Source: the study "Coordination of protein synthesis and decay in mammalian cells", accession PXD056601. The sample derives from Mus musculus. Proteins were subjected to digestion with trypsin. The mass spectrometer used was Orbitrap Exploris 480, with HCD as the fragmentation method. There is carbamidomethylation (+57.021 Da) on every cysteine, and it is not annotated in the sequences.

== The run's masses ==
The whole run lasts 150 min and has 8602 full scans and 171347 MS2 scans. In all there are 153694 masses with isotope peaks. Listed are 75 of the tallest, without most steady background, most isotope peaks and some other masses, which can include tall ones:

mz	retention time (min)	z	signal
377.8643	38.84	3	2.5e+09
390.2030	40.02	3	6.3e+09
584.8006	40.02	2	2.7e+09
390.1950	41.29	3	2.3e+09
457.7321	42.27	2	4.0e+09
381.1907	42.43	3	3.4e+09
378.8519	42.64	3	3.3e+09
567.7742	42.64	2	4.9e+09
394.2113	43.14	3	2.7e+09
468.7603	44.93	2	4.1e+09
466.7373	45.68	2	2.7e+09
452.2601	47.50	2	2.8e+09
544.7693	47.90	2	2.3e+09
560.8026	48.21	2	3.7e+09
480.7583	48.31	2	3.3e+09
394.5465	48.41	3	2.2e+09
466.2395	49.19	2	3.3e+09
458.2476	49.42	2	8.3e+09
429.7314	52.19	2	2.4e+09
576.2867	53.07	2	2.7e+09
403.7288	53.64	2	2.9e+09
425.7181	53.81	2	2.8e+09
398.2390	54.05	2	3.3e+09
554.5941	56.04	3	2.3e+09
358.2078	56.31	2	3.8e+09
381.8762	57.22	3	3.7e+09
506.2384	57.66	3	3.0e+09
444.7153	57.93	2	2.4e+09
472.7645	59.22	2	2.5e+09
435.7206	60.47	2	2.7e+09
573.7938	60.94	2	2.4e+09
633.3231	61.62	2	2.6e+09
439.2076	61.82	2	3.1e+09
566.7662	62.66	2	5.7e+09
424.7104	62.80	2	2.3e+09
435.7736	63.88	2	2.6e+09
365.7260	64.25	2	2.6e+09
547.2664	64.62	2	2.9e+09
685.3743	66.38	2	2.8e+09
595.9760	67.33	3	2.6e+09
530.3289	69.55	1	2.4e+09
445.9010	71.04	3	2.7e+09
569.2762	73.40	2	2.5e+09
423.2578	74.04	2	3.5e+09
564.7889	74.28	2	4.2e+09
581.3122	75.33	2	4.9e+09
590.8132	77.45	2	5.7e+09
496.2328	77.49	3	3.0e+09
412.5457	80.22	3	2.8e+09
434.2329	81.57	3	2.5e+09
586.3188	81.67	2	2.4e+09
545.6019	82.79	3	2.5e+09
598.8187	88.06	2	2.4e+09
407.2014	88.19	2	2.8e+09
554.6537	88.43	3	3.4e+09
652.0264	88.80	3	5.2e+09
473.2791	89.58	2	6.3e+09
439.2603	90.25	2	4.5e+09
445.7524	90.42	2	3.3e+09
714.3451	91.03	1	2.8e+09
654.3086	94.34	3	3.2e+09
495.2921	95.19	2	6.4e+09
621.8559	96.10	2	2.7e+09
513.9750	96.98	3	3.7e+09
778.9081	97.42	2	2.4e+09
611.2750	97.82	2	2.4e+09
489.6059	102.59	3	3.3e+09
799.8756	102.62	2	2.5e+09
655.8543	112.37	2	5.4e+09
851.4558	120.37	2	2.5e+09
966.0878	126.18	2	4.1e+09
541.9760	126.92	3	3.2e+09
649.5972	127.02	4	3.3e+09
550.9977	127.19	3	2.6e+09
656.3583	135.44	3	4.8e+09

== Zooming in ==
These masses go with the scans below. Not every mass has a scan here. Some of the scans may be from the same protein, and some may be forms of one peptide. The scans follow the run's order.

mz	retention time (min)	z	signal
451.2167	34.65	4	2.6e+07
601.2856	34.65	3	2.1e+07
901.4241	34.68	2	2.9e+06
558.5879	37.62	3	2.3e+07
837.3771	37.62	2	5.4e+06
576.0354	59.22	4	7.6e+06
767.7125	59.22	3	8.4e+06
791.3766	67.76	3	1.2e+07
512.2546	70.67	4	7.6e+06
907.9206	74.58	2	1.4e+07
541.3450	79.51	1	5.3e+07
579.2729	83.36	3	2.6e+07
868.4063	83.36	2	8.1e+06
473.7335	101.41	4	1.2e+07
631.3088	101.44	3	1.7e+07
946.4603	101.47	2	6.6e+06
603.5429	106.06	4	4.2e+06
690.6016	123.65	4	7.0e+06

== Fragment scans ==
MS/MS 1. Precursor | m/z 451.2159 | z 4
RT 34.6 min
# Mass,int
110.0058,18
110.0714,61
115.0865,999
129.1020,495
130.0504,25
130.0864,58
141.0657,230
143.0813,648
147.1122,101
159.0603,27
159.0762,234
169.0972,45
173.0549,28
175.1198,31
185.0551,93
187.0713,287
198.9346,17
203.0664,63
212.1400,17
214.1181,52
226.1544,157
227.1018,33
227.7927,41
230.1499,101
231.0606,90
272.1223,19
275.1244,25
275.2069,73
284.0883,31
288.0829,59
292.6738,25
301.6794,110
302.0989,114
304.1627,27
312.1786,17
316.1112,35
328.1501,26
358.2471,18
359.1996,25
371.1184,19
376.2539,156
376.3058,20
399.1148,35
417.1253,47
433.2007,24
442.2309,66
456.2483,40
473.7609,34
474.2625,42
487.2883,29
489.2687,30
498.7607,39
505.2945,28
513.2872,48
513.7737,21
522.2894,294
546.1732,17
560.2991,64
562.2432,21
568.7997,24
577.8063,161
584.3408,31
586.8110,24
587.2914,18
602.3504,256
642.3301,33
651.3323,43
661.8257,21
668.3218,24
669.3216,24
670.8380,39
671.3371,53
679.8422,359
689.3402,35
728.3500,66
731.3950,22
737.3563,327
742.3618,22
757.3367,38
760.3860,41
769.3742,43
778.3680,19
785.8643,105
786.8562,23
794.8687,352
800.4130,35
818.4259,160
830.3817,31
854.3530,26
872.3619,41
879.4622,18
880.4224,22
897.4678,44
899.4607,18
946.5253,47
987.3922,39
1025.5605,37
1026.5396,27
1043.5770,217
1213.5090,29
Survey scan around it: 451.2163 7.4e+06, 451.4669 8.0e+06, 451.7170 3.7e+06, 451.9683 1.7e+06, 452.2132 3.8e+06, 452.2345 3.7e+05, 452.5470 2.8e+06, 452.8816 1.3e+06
Plausible peptides:
#1 AAADDGEEPKSEPETKK (very strong, 99%)
Annotated peaks: {"115.0865": "a2", "129.1020": "y1-H2O", "130.0864": "y1-NH3", "143.0813": "b2", "147.1122": "y1", "159.0762": "internal-AD-CO", "173.0549": "internal-DG", "187.0713": "internal-AD", "203.0664": "internal-DD-CO", "212.1400": "internal-TK-H2O", "214.1181": "b3", "226.1544": "internal-PK", "227.1018": "internal-EP", "230.1499": "internal-TK", "231.0606": "internal-DD", "275.2069": "y2", "288.0829": "internal-DDG", "292.6738": "y5-H2O^2", "301.6794": "y5^2", "302.0989": "internal-ADD", "316.1112": "internal-GEE", "328.1501": "internal-PET", "358.2471": "y3-H2O", "376.2539": "y3", "417.1253": "internal-DDGE", "442.2309": "internal-EPKS", "456.2483": "internal-PETK", "473.7609": "y8^2", "487.2883": "y4-H2O", "505.2945": "y4", "513.2872": "y9-H2O^2", "513.7737": "y9-NH3^2", "522.2894": "y9^2", "577.8063": "y10-H2O^2", "584.3408": "y5-H2O", "586.8110": "y10^2", "602.3504": "y5", "642.3301": "y11-H2O^2", "651.3323": "y11^2", "668.3218": "internal-PKSEPE", "670.8380": "y12-H2O^2", "671.3371": "y12-NH3^2", "679.8422": "y12^2", "728.3500": "y13-H2O^2", "731.3950": "y6", "737.3563": "y13^2", "785.8643": "y14-H2O^2", "794.8687": "y14^2", "800.4130": "y7-H2O", "818.4259": "y7", "830.3817": "y15^2", "946.5253": "y8", "1025.5605": "y9-H2O", "1026.5396": "y9-NH3", "1043.5770": "y9"}

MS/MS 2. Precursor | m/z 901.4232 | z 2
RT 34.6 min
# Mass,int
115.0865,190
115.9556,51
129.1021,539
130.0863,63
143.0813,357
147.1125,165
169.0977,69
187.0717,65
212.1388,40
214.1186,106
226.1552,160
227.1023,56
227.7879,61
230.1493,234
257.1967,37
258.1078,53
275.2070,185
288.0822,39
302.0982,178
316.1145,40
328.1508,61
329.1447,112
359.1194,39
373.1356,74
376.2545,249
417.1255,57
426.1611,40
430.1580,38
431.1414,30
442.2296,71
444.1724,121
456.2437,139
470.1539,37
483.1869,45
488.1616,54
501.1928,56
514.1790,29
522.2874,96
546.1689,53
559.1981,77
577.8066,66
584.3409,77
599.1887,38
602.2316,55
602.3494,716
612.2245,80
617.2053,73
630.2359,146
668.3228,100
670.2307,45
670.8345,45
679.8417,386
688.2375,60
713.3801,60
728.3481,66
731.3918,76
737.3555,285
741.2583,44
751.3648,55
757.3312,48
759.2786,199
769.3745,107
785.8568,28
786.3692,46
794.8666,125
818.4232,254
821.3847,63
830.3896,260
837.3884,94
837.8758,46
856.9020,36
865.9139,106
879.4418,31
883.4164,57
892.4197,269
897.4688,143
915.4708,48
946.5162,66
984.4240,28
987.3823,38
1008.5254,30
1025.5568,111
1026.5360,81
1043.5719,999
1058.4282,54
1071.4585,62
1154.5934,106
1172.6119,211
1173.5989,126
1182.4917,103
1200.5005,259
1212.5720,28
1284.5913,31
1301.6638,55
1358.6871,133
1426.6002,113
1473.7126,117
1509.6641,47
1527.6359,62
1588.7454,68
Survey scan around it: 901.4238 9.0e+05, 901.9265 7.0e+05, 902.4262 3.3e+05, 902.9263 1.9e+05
Same neutral mass as scan 1, in a different charge state and at about the same time. The peaks in common include that scan's y7, y8, y9, y9^2, y12^2, y13^2, y14^2 and y15^2.
Plausible peptides:
#1 AAADDGEEPKSEPETKK (very strong, 99%)
Annotated peaks: {"115.0865": "a2", "129.1021": "y1-H2O", "130.0863": "y1-NH3", "143.0813": "b2", "147.1125": "y1", "187.0717": "internal-AD", "212.1388": "internal-TK-H2O", "214.1186": "b3", "226.1552": "internal-PK", "227.1023": "internal-EP", "230.1493": "internal-TK", "257.1967": "y2-H2O", "258.1078": "internal-AAD", "275.2070": "y2", "288.0822": "internal-DDG", "302.0982": "internal-ADD", "316.1145": "internal-GEE", "328.1508": "internal-PET", "329.1447": "b4", "359.1194": "internal-ADDG", "373.1356": "internal-AADD", "376.2545": "y3", "417.1255": "internal-DDGE", "426.1611": "b5-H2O", "431.1414": "internal-DGEE", "442.2296": "internal-EPKS", "444.1724": "b5", "456.2437": "internal-PETK", "483.1869": "b6-H2O", "501.1928": "b6", "522.2874": "y9^2", "577.8066": "y10-H2O^2", "584.3409": "y5-H2O", "602.3494": "y5", "612.2245": "b7-H2O", "630.2359": "b7", "668.3228": "internal-PKSEPE", "670.8345": "y12-H2O^2", "679.8417": "y12^2", "713.3801": "y6-H2O", "728.3481": "y13-H2O^2", "731.3918": "y6", "737.3555": "y13^2", "759.2786": "b8", "785.8568": "y14-H2O^2", "794.8666": "y14^2", "818.4232": "y7", "821.3847": "y15-H2O^2", "830.3896": "y15^2", "856.9020": "y16-H2O^2", "865.9139": "y16^2", "892.4197": "parent-H2O^2", "946.5162": "y8", "984.4240": "b10", "1025.5568": "y9-H2O", "1026.5360": "y9-NH3", "1043.5719": "y9", "1071.4585": "b11", "1154.5934": "y10-H2O", "1172.6119": "y10", "1182.4917": "b12-H2O", "1200.5005": "b12", "1301.6638": "y11", "1358.6871": "y12", "1426.6002": "b14", "1473.7126": "y13", "1527.6359": "b15"}

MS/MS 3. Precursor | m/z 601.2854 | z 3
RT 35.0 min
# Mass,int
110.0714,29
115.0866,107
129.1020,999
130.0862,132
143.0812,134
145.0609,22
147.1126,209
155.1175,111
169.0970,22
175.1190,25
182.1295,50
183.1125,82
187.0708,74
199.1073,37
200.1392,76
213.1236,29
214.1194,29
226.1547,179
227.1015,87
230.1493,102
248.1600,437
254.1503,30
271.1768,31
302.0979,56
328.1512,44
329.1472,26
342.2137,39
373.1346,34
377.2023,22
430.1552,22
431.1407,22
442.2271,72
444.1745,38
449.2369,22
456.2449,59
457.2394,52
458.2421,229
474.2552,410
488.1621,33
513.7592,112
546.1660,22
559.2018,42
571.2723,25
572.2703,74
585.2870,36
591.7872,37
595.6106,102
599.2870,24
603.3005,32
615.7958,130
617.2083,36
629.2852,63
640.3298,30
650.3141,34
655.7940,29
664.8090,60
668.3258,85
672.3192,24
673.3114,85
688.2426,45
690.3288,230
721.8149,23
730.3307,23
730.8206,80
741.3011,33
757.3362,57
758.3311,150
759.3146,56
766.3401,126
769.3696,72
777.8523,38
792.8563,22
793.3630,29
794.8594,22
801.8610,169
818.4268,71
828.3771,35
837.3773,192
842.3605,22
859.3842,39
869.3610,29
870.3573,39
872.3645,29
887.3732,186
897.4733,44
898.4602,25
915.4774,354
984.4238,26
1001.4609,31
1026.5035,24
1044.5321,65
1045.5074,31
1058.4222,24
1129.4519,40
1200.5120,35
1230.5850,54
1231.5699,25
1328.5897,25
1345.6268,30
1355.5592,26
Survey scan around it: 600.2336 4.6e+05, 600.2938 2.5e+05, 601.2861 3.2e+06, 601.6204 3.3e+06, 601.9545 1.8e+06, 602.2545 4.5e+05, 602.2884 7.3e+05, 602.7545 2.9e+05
Plausible peptides:
#1 KAAADDGEEPKSEPETK (very strong, 99%)
Annotated peaks: {"115.0866": "internal-AA-CO", "129.1020": "y1-H2O", "130.0862": "y1-NH3", "143.0812": "internal-AA", "147.1126": "y1", "182.1295": "b2-H2O", "183.1125": "b2-NH3", "187.0708": "internal-AD", "199.1073": "internal-EP-CO", "200.1392": "b2", "214.1194": "internal-AAA", "226.1547": "internal-PK", "227.1015": "internal-EP", "230.1493": "y2-H2O", "248.1600": "y2", "254.1503": "b3-NH3", "271.1768": "b3", "302.0979": "internal-ADD", "328.1512": "internal-PET", "329.1472": "internal-AAAD", "342.2137": "b4", "373.1346": "internal-AADD", "377.2023": "y3", "431.1407": "internal-DGEE", "442.2271": "internal-EPKS", "449.2369": "y8-H2O^2", "456.2449": "y4-H2O", "457.2394": "b5", "458.2421": "y8^2", "474.2552": "y4", "513.7592": "y9-H2O^2", "572.2703": "b6", "585.2870": "y5-H2O", "595.6106": "parent-NH3^3", "603.3005": "y5", "615.7958": "y11^2", "629.2852": "b7", "655.7940": "b13-H2O^2", "664.8090": "b13^2", "668.3258": "internal-PKSEPE", "672.3192": "y6-H2O", "673.3114": "y12^2", "690.3288": "y6", "721.8149": "y13-H2O^2", "730.3307": "a8", "730.8206": "y13^2", "741.3011": "b8-NH3", "757.3362": "y14-H2O^2", "758.3311": "b8", "766.3401": "y14^2", "777.8523": "b15^2", "792.8563": "y15-H2O^2", "793.3630": "y15-H2O^2 isotope", "801.8610": "y15^2", "818.4268": "y7", "828.3771": "b16^2", "837.3773": "y16^2", "859.3842": "a9", "869.3610": "b9-H2O", "870.3573": "b9-NH3", "887.3732": "b9", "897.4733": "y8-H2O", "898.4602": "y8-NH3", "915.4774": "y8", "984.4238": "b10", "1026.5035": "y9-H2O", "1044.5321": "y9", "1230.5850": "y11", "1328.5897": "b13"}

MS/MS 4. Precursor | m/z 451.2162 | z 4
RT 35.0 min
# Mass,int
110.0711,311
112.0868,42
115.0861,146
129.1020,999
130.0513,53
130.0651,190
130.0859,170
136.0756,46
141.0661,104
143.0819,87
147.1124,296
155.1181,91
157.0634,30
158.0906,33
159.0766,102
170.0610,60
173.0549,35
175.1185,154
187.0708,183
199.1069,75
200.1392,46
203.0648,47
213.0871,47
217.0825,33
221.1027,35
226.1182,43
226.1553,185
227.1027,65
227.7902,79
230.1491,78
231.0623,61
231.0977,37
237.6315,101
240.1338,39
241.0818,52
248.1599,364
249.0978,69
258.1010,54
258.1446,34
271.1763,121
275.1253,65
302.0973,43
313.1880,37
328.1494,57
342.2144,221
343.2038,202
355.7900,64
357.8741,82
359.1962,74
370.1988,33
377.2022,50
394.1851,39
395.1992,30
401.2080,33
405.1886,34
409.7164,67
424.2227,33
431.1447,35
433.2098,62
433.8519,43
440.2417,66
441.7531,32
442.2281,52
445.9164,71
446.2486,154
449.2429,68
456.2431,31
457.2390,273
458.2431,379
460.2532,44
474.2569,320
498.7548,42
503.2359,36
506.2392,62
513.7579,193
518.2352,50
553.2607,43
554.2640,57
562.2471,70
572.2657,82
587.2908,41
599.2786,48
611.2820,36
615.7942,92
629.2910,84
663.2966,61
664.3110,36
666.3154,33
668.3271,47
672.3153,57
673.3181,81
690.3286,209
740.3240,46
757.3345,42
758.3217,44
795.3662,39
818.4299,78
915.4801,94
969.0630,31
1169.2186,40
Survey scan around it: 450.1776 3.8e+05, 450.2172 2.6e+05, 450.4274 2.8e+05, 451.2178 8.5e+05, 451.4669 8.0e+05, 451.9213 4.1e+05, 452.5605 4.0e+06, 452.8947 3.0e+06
The same neutral mass as scan 3, at another charge and at about the same time. Recurring here: that scan's y3, y4, y6, y7, y8, y8^2, y11^2 and y12^2.
Plausible peptides:
#1 KAAADDGEEPKSEPETK (very strong, 99%)
Annotated peaks: {"115.0861": "internal-AA-CO", "129.1020": "y1-H2O", "130.0859": "y1-NH3", "143.0819": "internal-AA", "147.1124": "y1", "159.0766": "internal-AD-CO", "173.0549": "internal-DG", "187.0708": "internal-AD", "199.1069": "internal-EP-CO", "200.1392": "b2", "203.0648": "internal-DD-CO", "213.0871": "internal-ET-H2O", "217.0825": "internal-SE", "226.1553": "internal-PK", "227.1027": "internal-EP", "230.1491": "y2-H2O", "231.0623": "internal-DD", "231.0977": "internal-ET", "237.6315": "y4^2", "248.1599": "y2", "271.1763": "b3", "302.0973": "internal-ADD", "313.1880": "internal-PKS", "328.1494": "internal-PET", "342.2144": "b4", "359.1962": "y3-H2O", "377.2022": "y3", "401.2080": "y7-NH3^2", "409.7164": "y7^2", "442.2281": "internal-EPKS", "449.2429": "y8-H2O^2", "456.2431": "y4-H2O", "457.2390": "b5", "458.2431": "y8^2", "474.2569": "y4", "513.7579": "y9-H2O^2", "554.2640": "b6-H2O", "572.2657": "b6", "587.2908": "y10^2", "611.2820": "b7-H2O", "615.7942": "y11^2", "629.2910": "b7", "664.3110": "y12-H2O^2", "668.3271": "internal-PKSEPE", "672.3153": "y6-H2O", "673.3181": "y12^2", "690.3286": "y6", "740.3240": "b8-H2O", "757.3345": "y14-H2O^2", "758.3217": "b8", "818.4299": "y7", "915.4801": "y8"}

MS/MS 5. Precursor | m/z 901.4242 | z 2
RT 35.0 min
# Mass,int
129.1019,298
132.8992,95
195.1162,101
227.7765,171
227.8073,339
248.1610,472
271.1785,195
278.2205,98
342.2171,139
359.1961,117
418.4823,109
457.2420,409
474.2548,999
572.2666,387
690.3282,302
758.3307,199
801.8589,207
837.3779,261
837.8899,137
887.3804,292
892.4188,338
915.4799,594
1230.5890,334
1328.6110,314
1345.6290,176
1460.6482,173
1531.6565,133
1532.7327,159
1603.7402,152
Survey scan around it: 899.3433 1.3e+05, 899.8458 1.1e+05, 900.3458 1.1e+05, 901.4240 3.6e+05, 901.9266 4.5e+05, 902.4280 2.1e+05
The same neutral mass as scan 3, in a different charge state and at about the same time. The peaks in common include that scan's b13, y2, y4, y6, y8, y11, y15^2 and y16^2.
Plausible peptides:
#1 KAAADDGEEPKSEPETK (very strong, 99%)
Annotated peaks: {"129.1019": "y1-H2O", "248.1610": "y2", "271.1785": "b3", "342.2171": "b4", "359.1961": "y3-H2O", "457.2420": "b5", "474.2548": "y4", "572.2666": "b6", "690.3282": "y6", "758.3307": "b8", "801.8589": "y15^2", "837.3779": "y16^2", "887.3804": "b9", "892.4188": "parent-H2O^2", "915.4799": "y8", "1230.5890": "y11", "1328.6110": "b13", "1345.6290": "y12", "1460.6482": "y13", "1531.6565": "y14"}

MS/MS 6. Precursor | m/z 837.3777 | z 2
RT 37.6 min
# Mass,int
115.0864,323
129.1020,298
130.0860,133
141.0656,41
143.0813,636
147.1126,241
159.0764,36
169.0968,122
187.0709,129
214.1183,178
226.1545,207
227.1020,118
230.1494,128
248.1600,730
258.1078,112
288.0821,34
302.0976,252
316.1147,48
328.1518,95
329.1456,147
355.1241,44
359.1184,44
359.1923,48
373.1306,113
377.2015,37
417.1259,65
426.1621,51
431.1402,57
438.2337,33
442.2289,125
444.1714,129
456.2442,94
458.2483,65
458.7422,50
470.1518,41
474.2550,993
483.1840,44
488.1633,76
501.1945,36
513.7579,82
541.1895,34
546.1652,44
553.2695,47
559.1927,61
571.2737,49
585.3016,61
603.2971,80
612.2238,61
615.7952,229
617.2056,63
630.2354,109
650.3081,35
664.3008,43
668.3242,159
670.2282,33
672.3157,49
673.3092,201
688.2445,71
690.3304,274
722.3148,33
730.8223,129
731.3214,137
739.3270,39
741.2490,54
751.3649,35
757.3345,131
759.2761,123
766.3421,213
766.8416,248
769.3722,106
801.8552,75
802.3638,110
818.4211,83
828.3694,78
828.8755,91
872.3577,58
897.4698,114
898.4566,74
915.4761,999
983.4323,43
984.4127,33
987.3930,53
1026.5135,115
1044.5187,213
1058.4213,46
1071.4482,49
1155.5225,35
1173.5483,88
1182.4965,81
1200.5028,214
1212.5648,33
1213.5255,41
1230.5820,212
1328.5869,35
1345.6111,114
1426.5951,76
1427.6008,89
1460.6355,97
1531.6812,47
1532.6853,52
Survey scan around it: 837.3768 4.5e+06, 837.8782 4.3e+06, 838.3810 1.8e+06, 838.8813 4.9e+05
Compared with scan 2, this peptide measures about 128.09 Da lighter. The peaks in common include that scan's b5, b6, b7, b8, b11, b12, b14 and y1. Moved by the same mass: that scan's y3 to 248.1600 (y2 here), y5 to 474.2550 (y4 here), y6 to 603.2971 (y5 here), y7 to 690.3304 (y6 here), y8 to 818.4211 (y7 here).
Plausible peptides:
#1 AAADDGEEPKSEPETK (very strong, 99%)
Annotated peaks: {"115.0864": "a2", "129.1020": "y1-H2O", "130.0860": "y1-NH3", "143.0813": "b2", "147.1126": "y1", "159.0764": "internal-AD-CO", "187.0709": "internal-AD", "214.1183": "b3", "226.1545": "internal-PK", "227.1020": "internal-EP", "230.1494": "y2-H2O", "248.1600": "y2", "258.1078": "internal-AAD", "288.0821": "internal-DDG", "302.0976": "internal-ADD", "316.1147": "internal-GEE", "328.1518": "internal-PET", "329.1456": "b4", "359.1184": "internal-ADDG", "359.1923": "y3-H2O", "377.2015": "y3", "417.1259": "internal-DDGE", "426.1621": "b5-H2O", "431.1402": "internal-DGEE", "442.2289": "internal-EPKS", "444.1714": "b5", "456.2442": "y4-H2O", "474.2550": "y4", "483.1840": "b6-H2O", "501.1945": "b6", "513.7579": "y9-H2O^2", "603.2971": "y5", "612.2238": "b7-H2O", "615.7952": "y11^2", "630.2354": "b7", "664.3008": "y12-H2O^2", "668.3242": "internal-PKSEPE", "672.3157": "y6-H2O", "673.3092": "y12^2", "690.3304": "y6", "722.3148": "y13-NH3^2", "730.8223": "y13^2", "731.3214": "y13^2 isotope", "757.3345": "y14-H2O^2", "759.2761": "b8", "766.3421": "y14^2", "766.8416": "y14^2 isotope", "801.8552": "y15^2", "802.3638": "y15^2 isotope", "818.4211": "y7", "828.3694": "parent-H2O^2", "828.8755": "parent-H2O^2 isotope", "897.4698": "y8-H2O", "898.4566": "y8-NH3", "915.4761": "y8", "1026.5135": "y9-H2O", "1044.5187": "y9", "1071.4482": "b11", "1182.4965": "b12-H2O", "1200.5028": "b12", "1212.5648": "y11-H2O", "1230.5820": "y11", "1328.5869": "y12-NH3", "1345.6111": "y12", "1426.5951": "b14", "1427.6008": "b14 isotope", "1460.6355": "y13", "1531.6812": "y14", "1532.6853": "y14 isotope"}

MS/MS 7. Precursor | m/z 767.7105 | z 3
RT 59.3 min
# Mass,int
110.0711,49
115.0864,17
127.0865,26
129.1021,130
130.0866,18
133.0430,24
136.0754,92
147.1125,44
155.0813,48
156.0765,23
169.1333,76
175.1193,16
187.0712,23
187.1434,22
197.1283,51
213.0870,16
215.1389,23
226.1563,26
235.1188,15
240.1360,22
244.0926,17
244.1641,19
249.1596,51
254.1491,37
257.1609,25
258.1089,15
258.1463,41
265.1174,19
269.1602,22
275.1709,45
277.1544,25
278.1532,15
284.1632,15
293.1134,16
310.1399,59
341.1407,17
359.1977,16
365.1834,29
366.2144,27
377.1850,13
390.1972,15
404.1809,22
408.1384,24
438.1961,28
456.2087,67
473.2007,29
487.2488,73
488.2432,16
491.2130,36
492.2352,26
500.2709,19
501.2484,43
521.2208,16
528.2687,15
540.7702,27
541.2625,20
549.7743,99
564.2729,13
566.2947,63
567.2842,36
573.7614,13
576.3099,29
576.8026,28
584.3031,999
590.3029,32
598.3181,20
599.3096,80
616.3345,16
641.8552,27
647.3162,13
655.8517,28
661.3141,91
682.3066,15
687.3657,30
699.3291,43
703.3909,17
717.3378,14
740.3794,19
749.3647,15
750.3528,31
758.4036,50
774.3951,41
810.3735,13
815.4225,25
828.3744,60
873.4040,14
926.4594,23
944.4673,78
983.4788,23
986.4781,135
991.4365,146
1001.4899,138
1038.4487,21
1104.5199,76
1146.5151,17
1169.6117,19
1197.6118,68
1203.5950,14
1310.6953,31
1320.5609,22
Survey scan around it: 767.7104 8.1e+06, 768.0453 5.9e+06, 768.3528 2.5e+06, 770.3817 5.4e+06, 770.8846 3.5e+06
Plausible peptides:
#1 KTEKEAAGEGPVLYEDPPDQK (very strong, 99%)
Annotated peaks: {"127.0865": "internal-GP-CO", "129.1021": "y1-H2O", "130.0866": "y1-NH3", "136.0754": "Imm-Y", "147.1125": "y1", "155.0813": "internal-GP", "169.1333": "internal-PV-CO", "187.0712": "internal-GE", "197.1283": "internal-PV", "213.0870": "internal-DP", "244.0926": "internal-DQ", "249.1596": "internal-LY-CO", "254.1491": "internal-GPV", "257.1609": "y2-H2O", "258.1089": "internal-AGE", "258.1463": "y2-NH3", "265.1174": "internal-YE-CO", "275.1709": "y2", "277.1544": "internal-LY", "293.1134": "internal-YE", "310.1399": "internal-DPP", "390.1972": "y3", "408.1384": "internal-YED", "438.1961": "internal-PPDQ", "487.2488": "y4", "501.2484": "b10^2", "521.2208": "internal-LYED", "540.7702": "b11-H2O^2", "541.2625": "b11-NH3^2", "549.7743": "b11^2", "566.2947": "y5-H2O", "584.3031": "y5", "590.3029": "b12-H2O^2", "598.3181": "b5-H2O", "599.3096": "b12^2", "616.3345": "b5", "655.8517": "b13^2", "682.3066": "y6-NH3", "687.3657": "b6", "699.3291": "y6", "758.4036": "b7", "815.4225": "b8", "828.3744": "y7", "926.4594": "b9-H2O", "944.4673": "b9", "983.4788": "b10-H2O", "991.4365": "y8", "1001.4899": "b10", "1104.5199": "y9", "1169.6117": "a12", "1197.6118": "b12", "1203.5950": "y10", "1310.6953": "b13"}

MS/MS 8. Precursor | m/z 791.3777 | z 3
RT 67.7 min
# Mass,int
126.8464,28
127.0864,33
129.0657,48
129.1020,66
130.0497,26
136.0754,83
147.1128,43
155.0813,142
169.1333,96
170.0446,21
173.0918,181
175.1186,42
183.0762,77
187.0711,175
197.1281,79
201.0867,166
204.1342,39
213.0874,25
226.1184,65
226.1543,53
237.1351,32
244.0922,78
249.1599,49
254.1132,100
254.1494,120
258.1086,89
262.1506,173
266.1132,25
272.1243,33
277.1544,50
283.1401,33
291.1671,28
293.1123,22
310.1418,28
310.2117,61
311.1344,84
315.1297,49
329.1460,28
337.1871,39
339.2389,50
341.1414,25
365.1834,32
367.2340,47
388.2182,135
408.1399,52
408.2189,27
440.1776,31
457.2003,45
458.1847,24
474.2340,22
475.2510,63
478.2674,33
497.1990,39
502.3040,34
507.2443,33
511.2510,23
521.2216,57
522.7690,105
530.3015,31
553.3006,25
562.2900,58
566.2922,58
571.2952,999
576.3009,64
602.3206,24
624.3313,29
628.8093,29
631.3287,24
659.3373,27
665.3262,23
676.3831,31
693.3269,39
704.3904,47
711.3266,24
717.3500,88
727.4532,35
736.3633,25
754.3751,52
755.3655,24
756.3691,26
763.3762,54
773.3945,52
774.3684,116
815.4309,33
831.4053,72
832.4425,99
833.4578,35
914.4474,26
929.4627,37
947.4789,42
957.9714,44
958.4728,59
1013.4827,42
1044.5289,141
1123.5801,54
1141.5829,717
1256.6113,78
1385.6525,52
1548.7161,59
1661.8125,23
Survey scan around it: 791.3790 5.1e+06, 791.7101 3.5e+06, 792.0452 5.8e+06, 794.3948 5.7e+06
Plausible peptides:
#1 EAAGEGPVLYEDPPDQKTSPSGK (very strong, 99%)
Annotated peaks: {"127.0864": "internal-GP-CO", "129.0657": "internal-AG", "129.1020": "y1-H2O", "136.0754": "Imm-Y", "147.1128": "y1", "155.0813": "internal-GP", "169.1333": "internal-PV-CO", "173.0918": "a2", "183.0762": "b2-H2O", "187.0711": "internal-GE", "197.1281": "internal-PV", "201.0867": "b2", "204.1342": "y2", "213.0874": "internal-DP", "244.0922": "internal-DQ", "249.1599": "internal-LY-CO", "254.1132": "b3-H2O", "254.1494": "internal-GPV", "258.1086": "internal-AGE", "272.1243": "b3", "277.1544": "internal-LY", "291.1671": "y3", "293.1123": "internal-YE", "310.1418": "internal-DPP", "310.2117": "internal-PVL", "311.1344": "b4-H2O", "315.1297": "internal-AGEG", "329.1460": "b4", "367.2340": "internal-GPVL", "388.2182": "y4", "408.1399": "internal-YED", "408.2189": "y8-NH3^2", "440.1776": "b5-H2O", "458.1847": "b5", "475.2510": "y5", "497.1990": "b6-H2O", "521.2216": "internal-LYED", "522.7690": "y10^2", "562.2900": "y11-H2O^2", "566.2922": "internal-PPDQK", "571.2952": "y11^2", "576.3009": "y6", "602.3206": "internal-PVLYE", "628.8093": "y12^2", "693.3269": "y13^2", "704.3904": "y7", "711.3266": "b8", "815.4309": "y8-NH3", "831.4053": "y15^2", "832.4425": "y8", "929.4627": "y17^2", "947.4789": "y9", "957.9714": "y18^2", "958.4728": "y18^2 isotope", "1013.4827": "y19-H2O^2", "1044.5289": "y10", "1123.5801": "y11-H2O", "1141.5829": "y11", "1256.6113": "y12", "1385.6525": "y13", "1548.7161": "y14", "1661.8125": "y15"}

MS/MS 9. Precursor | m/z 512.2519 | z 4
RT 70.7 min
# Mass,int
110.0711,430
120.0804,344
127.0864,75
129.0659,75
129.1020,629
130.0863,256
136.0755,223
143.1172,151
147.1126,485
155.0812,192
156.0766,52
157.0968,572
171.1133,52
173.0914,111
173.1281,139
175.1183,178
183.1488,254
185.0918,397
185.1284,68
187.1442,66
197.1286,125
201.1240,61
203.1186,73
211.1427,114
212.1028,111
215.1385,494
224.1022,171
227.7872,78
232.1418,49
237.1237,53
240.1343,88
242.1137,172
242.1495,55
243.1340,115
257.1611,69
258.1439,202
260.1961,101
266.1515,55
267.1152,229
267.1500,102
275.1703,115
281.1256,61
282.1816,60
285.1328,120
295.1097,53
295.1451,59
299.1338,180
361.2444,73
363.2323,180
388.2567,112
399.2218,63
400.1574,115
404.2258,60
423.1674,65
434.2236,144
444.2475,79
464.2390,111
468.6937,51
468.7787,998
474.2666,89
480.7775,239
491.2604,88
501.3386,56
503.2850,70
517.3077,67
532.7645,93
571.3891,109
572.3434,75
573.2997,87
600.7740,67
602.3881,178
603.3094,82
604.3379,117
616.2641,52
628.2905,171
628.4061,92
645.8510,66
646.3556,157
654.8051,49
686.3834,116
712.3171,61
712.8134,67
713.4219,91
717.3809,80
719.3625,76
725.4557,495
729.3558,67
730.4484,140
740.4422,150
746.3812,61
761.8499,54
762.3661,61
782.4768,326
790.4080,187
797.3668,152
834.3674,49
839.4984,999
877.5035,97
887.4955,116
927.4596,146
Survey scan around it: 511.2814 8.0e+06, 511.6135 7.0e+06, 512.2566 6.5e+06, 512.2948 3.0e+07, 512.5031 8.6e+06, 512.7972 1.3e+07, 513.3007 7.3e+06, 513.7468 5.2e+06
Plausible peptides:
#1 LEPLAVDEDHHADLTQSR (very strong, 99%)
Annotated peaks: {"110.0711": "Imm-H", "175.1183": "y1", "215.1385": "a2", "237.1237": "y4-H2O^2", "243.1340": "b2", "464.2390": "y8^2", "491.2604": "y4", "532.7645": "y9^2", "604.3379": "y5", "654.8051": "y11^2", "712.3171": "y12^2", "712.8134": "b13-H2O^2", "719.3625": "y6", "761.8499": "y13^2", "790.4080": "y7", "797.3668": "y14^2", "927.4596": "y8"}
Probable co-eluting peptide: SPGGPGPLTLK, 2+, precursor 512.29. Ions: y1 147.1126, b2 185.0918, b3 242.1137, y2 260.1961, b4 299.1338, y3 361.2444, y6 628.4061, y7 725.4557, y8 782.4768, y9 839.4984

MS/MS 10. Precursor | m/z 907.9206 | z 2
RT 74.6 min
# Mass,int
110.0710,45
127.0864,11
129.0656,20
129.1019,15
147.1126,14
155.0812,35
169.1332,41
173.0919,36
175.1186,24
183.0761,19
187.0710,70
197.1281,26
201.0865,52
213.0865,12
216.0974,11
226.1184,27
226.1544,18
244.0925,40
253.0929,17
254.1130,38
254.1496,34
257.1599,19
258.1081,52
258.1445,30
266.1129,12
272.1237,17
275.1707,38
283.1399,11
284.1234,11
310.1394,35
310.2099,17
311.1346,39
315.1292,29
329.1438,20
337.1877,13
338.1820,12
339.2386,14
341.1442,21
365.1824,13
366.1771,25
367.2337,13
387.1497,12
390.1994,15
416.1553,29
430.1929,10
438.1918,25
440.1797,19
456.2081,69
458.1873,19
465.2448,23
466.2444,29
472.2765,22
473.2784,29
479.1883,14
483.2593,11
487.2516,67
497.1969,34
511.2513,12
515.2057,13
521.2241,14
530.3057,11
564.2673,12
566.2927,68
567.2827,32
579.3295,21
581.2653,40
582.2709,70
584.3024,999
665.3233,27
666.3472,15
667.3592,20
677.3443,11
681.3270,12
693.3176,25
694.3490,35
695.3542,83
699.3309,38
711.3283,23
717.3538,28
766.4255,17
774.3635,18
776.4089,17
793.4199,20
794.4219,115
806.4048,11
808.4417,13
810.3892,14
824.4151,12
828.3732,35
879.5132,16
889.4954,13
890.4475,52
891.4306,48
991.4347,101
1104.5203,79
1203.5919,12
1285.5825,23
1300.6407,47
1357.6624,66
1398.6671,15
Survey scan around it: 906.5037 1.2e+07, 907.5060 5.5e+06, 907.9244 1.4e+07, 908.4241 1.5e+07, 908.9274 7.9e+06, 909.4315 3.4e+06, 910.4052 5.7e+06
Compared with scan 7, the neutral mass is about 486.28 Da lighter. Shared peaks include scan 7's y3, y4, y5, y6, y7, y8, y9 and y10. Moved by the same mass: scan 7's b6 to 201.0865 (b2 here), b7 to 272.1237 (b3 here), b8 to 329.1438 (b4 here), b9 to 458.1873 (b5 here), b10 to 515.2057 (b6 here).
Plausible peptides:
#1 EAAGEGPVLYEDPPDQK (very strong, 99%)
Annotated peaks: {"127.0864": "internal-GP-CO", "129.0656": "internal-AG", "129.1019": "y1-H2O", "147.1126": "y1", "155.0812": "internal-GP", "169.1332": "internal-PV-CO", "173.0919": "a2", "183.0761": "b2-H2O", "187.0710": "internal-GE", "197.1281": "internal-PV", "201.0865": "b2", "213.0865": "internal-DP", "216.0974": "internal-DQ-CO", "244.0925": "internal-DQ", "254.1130": "b3-H2O", "254.1496": "internal-GPV", "257.1599": "y2-H2O", "258.1081": "internal-AGE", "258.1445": "y2-NH3", "266.1129": "internal-EGP-H2O", "272.1237": "b3", "275.1707": "y2", "284.1234": "internal-EGP", "310.1394": "internal-DPP", "310.2099": "internal-PVL", "311.1346": "b4-H2O", "315.1292": "internal-AGEG", "329.1438": "b4", "341.1442": "internal-PDQ", "367.2337": "internal-GPVL", "390.1994": "y3", "430.1929": "a5", "440.1797": "b5-H2O", "458.1873": "b5", "473.2784": "internal-PVLY", "487.2516": "y4", "497.1969": "b6-H2O", "515.2057": "b6", "521.2241": "internal-LYED", "566.2927": "y5-H2O", "584.3024": "y5", "693.3176": "b8-H2O", "699.3309": "y6", "711.3283": "b8", "806.4048": "b9-H2O", "824.4151": "b9", "828.3732": "y7", "991.4347": "y8", "1104.5203": "y9", "1203.5919": "y10", "1300.6407": "y11", "1357.6624": "y12"}

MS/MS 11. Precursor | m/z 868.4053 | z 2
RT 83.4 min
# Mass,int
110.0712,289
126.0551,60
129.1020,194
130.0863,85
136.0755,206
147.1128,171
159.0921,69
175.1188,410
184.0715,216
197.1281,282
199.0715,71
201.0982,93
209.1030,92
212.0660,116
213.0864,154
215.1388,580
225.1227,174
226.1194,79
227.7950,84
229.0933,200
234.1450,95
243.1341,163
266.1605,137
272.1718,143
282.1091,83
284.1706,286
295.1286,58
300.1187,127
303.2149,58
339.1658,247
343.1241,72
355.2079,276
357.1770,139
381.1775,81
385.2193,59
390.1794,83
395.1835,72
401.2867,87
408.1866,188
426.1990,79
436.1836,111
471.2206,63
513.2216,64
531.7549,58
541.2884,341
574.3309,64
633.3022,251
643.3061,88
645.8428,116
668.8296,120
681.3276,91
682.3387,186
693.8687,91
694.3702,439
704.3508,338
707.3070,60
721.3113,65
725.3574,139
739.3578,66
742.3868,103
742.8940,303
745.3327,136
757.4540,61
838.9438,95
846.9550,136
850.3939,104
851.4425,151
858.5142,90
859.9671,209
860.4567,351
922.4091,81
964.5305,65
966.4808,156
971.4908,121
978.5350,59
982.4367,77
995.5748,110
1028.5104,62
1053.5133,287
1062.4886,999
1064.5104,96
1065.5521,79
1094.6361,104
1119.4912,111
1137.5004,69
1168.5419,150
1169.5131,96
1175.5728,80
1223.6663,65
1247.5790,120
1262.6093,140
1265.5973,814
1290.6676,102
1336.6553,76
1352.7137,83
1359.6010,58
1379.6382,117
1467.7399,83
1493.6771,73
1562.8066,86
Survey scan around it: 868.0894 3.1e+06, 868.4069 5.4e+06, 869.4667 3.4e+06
Plausible peptides:
#1 EINNPDSVYYWAHK (very strong, 99%)
Annotated peaks: {"110.0712": "Imm-H", "129.1020": "y1-H2O", "130.0863": "y1-NH3", "136.0755": "Imm-Y", "147.1128": "y1", "159.0921": "Imm-W", "215.1388": "a2", "225.1227": "b2-H2O", "243.1341": "b2", "266.1605": "y2-H2O", "282.1091": "internal-PDS-H2O", "284.1706": "y2", "300.1187": "internal-PDS", "339.1658": "b3-H2O", "355.2079": "y3", "357.1770": "b3", "395.1835": "internal-WAH", "426.1990": "internal-VYY", "471.2206": "b4", "541.2884": "y4", "633.3022": "y10^2", "704.3508": "y5", "850.3939": "y6-NH3", "966.4808": "y7", "1053.5133": "y8", "1168.5419": "y9", "1247.5790": "y10-H2O", "1265.5973": "y10", "1379.6382": "y11", "1493.6771": "y12"}
Probable co-eluting peptide: LRDEEVHTGLGELLR, 2+, precursor 868.97. Ions: y1 175.1188, b3 385.2193, y3 401.2867, b5 643.3061, y7 757.4540, y10 1094.6361, y11 1223.6663, b12 1336.6553, y12 1352.7137, y13 1467.7399

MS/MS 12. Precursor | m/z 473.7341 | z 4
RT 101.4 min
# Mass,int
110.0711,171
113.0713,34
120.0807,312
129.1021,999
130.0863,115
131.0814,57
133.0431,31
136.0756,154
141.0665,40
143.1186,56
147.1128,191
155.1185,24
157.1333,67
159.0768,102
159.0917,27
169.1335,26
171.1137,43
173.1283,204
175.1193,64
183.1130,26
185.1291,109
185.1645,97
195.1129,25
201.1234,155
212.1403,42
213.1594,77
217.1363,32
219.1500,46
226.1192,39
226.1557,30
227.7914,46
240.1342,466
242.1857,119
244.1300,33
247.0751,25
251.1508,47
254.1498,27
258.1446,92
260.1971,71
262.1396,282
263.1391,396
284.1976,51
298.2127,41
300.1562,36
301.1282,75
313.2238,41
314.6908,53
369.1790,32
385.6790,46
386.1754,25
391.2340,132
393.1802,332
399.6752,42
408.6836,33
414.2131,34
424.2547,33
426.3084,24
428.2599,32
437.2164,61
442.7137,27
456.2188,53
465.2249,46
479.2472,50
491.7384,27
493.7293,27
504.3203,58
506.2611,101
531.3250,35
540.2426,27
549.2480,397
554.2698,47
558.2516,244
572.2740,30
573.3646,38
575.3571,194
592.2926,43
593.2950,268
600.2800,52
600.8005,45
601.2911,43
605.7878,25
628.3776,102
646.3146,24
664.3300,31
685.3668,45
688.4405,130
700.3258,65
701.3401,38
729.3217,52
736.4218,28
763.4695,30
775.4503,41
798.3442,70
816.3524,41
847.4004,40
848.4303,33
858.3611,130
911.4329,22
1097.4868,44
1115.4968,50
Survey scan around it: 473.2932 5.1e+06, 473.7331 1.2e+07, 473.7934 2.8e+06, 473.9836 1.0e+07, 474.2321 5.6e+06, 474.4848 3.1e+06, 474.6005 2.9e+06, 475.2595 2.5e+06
Plausible peptides:
#1 EKEEYHLADLASLMDK (very strong, 99%)
Annotated peaks: {"110.0711": "Imm-H", "129.1021": "y1-H2O", "130.0863": "y1-NH3", "136.0756": "Imm-Y", "147.1128": "y1", "240.1342": "b2-H2O", "244.1300": "y2-H2O", "258.1446": "b2", "262.1396": "y2", "300.1562": "internal-LAD", "369.1790": "b3-H2O", "393.1802": "y3", "399.6752": "b6-H2O^2", "408.6836": "b6^2", "437.2164": "internal-HLAD", "456.2188": "b7-H2O^2", "465.2249": "b7^2", "491.7384": "b8-H2O^2", "506.2611": "y4", "549.2480": "b9-H2O^2", "558.2516": "b9^2", "593.2950": "y5", "605.7878": "b10-H2O^2", "646.3146": "y6-H2O", "664.3300": "y6", "798.3442": "b6-H2O", "816.3524": "b6", "911.4329": "b7-H2O", "1097.4868": "b9-H2O", "1115.4968": "b9"}
Probable co-eluting peptide: YHISALYVVDLK, 3+, precursor 474.26. Ions: y2 260.1971, b2 301.1282, b3 414.2131, b6 685.3668, y6 736.4218, b7 848.4303

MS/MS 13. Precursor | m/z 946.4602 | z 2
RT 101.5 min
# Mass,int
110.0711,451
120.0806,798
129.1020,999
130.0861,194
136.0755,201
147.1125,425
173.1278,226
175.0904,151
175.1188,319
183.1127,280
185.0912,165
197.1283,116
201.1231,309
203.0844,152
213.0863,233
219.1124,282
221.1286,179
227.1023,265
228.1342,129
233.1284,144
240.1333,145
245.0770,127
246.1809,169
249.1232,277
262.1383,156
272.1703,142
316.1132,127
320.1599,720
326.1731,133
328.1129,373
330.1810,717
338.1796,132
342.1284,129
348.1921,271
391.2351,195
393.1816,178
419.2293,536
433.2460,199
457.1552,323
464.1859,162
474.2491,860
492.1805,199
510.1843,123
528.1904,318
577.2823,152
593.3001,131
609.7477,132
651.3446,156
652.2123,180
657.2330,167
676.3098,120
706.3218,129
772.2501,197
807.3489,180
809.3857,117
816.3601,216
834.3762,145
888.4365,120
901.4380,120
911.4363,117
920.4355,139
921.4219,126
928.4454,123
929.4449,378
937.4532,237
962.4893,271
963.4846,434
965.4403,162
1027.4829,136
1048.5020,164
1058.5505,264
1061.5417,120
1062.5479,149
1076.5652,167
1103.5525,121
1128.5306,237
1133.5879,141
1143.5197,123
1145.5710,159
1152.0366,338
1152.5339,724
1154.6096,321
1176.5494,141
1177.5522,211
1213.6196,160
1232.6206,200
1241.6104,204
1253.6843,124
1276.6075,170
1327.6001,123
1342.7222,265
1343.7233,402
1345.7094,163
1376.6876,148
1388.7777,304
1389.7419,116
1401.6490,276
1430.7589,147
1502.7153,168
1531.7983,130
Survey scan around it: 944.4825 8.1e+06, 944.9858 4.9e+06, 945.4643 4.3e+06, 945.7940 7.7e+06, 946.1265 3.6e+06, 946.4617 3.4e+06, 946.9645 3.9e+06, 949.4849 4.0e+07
The same neutral mass as scan 12, at another charge and at about the same time. The peaks in common include that scan's b6, y1, y2, y3 and y5.
Plausible peptides:
#1 EKEEYHLADLASLMDK (very strong, 99%)
Annotated peaks: {"110.0711": "Imm-H", "129.1020": "y1-H2O", "130.0861": "y1-NH3", "136.0755": "Imm-Y", "147.1125": "y1", "240.1333": "b2-H2O", "262.1383": "y2", "393.1816": "y3", "593.3001": "y5", "809.3857": "y14-NH3^2", "816.3601": "b6", "901.4380": "a7", "911.4363": "b7-H2O", "929.4449": "b7", "937.4532": "parent-H2O^2", "963.4846": "y9", "1058.5505": "y10-H2O", "1076.5652": "y10", "1213.6196": "y11", "1376.6876": "y12"}
Probable co-eluting peptide: VTFALPDDEAEDTSPLAVKQESDEVK, 3+, precursor 945.12. Ions: b2 201.1231, y2 246.1809, b3 348.1921, b4 419.2293, y5 577.2823, y6 706.3218, y9 1061.5417, y12 1342.7222

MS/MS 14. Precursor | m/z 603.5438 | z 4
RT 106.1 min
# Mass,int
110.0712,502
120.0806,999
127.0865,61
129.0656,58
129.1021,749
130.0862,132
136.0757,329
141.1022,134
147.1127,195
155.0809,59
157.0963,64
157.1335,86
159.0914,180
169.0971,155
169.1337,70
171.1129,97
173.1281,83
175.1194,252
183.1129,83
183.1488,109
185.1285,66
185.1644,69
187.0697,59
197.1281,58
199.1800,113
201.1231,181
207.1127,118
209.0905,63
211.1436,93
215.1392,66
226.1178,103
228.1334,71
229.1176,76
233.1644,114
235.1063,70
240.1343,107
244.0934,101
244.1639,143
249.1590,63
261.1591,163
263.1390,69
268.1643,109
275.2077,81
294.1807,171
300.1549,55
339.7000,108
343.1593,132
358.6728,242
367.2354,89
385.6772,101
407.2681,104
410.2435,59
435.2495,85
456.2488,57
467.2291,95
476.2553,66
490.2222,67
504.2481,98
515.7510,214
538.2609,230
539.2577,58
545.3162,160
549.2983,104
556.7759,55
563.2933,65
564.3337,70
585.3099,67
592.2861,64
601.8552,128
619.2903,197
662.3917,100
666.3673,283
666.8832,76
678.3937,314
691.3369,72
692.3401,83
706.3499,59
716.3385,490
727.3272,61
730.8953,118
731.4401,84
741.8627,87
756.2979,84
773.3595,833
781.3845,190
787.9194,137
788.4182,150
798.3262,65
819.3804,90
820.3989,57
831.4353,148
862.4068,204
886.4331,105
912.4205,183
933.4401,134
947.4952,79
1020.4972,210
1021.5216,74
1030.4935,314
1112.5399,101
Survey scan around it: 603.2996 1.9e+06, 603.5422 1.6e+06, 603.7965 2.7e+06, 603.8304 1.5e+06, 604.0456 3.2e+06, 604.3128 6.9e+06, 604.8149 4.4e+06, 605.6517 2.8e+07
Compared with scan 12, this peptide measures about 519.24 Da heavier. Moved by the same mass: scan 12's y1 to 666.3673 (y5 here), y2 to 781.3845 (y6 here), y3 to 912.4205 (y7 here), y5 to 1112.5399 (y9 here).
Plausible peptides:
#1 EKEEYHLADLASLMDKAYER (very strong, 99%)
Annotated peaks: {"110.0712": "Imm-H", "136.0757": "Imm-Y", "175.1194": "y1", "240.1343": "b2-H2O", "467.2291": "y3", "504.2481": "y8-H2O^2", "538.2609": "y4", "539.2577": "y18^4", "556.7759": "y9^2", "592.2861": "y10^2", "666.3673": "y5", "706.3499": "y12^2", "741.8627": "y13^2", "781.3845": "y6", "912.4205": "y7", "1112.5399": "y9"}

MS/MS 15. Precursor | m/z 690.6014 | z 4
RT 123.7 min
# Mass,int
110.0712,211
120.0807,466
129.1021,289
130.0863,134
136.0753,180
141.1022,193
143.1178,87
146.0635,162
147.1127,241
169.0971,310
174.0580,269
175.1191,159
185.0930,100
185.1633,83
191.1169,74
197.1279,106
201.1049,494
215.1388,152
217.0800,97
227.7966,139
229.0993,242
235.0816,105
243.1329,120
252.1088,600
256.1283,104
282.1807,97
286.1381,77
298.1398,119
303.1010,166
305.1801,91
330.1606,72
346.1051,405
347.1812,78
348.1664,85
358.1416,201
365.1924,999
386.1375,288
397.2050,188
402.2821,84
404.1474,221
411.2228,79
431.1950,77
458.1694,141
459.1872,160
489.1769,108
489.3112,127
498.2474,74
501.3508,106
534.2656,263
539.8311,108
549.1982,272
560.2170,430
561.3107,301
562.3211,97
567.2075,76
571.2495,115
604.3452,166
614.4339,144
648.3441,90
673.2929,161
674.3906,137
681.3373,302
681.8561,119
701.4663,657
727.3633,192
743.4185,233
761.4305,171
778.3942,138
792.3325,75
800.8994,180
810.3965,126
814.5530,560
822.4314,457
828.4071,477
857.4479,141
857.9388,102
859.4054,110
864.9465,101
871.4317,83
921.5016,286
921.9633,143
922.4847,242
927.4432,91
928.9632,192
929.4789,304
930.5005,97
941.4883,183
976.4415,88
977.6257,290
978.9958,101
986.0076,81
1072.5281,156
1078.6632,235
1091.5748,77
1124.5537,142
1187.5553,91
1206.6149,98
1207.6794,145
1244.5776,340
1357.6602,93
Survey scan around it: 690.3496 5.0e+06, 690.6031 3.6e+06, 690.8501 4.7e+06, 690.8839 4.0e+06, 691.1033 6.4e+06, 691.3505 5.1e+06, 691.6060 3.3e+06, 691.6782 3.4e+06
Plausible peptides:
#1 NHIPVLSPALTDGSLGDMIFFHSYK (very strong, 99%)
Annotated peaks: {"110.0712": "Imm-H", "120.0807": "Imm-F", "129.1021": "y1-H2O", "130.0863": "y1-NH3", "136.0753": "Imm-Y", "147.1127": "y1", "235.0816": "b2-NH3", "252.1088": "b2", "256.1283": "internal-SPA", "282.1807": "internal-PAL", "286.1381": "internal-LGD", "347.1812": "b3-H2O", "348.1664": "b3-NH3", "365.1924": "b3", "397.2050": "y3", "534.2656": "y4", "561.3107": "b5", "681.3373": "y5", "743.4185": "b7-H2O", "761.4305": "b7", "810.3965": "y6-H2O", "828.4071": "y6", "859.4054": "y15^2", "941.4883": "y7", "1072.5281": "y8", "1187.5553": "y9", "1244.5776": "y10", "1357.6602": "y11"}

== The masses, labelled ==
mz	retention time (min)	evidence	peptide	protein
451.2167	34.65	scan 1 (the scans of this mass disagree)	AAADDGEEPKSEPETKK	Apex1
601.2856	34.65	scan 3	KAAADDGEEPKSEPETK	Apex1
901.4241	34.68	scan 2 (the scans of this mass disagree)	AAADDGEEPKSEPETKK	Apex1
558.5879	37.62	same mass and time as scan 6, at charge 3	AAADDGEEPKSEPETK	Apex1
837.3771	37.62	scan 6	AAADDGEEPKSEPETK	Apex1
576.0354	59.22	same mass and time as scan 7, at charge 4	KTEKEAAGEGPVLYEDPPDQK	Apex1
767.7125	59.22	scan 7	KTEKEAAGEGPVLYEDPPDQK	Apex1
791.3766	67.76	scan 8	EAAGEGPVLYEDPPDQKTSPSGK	Apex1
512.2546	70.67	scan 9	LEPLAVDEDHHADLTQSR	Dhps
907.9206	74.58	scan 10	EAAGEGPVLYEDPPDQK	Apex1
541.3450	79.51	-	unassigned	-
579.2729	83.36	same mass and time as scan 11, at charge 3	EINNPDSVYYWAHK	Dhps
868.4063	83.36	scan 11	EINNPDSVYYWAHK	Dhps
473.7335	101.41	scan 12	EKEEYHLADLASLMDK	Mrps27
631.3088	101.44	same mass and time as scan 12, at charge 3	EKEEYHLADLASLMDK	Mrps27
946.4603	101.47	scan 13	EKEEYHLADLASLMDK	Mrps27
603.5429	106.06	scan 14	EKEEYHLADLASLMDKAYER	Mrps27
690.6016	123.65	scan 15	NHIPVLSPALTDGSLGDMIFFHSYK	Dhps

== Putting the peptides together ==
- Scans 1, 2, 3, 4, 5, 6, 7, 8 and 10: 6 peptides of DNA repair nuclease/redox regulator APEX1 (Apex1, P28352). These scans cover residues 7-24 and 31-57 of its 317 residues.
- Scans 9, 11 and 15: 3 peptides of Deoxyhypusine synthase (Dhps, Q3TXU5). These scans cover residues 74-91 and 213-251 of its 369 residues.
- Scans 12, 13 and 14: 2 peptides of Small ribosomal subunit protein mS27 (Mrps27, Q8BK72). These scans cover residues 44-63 of its 415 residues.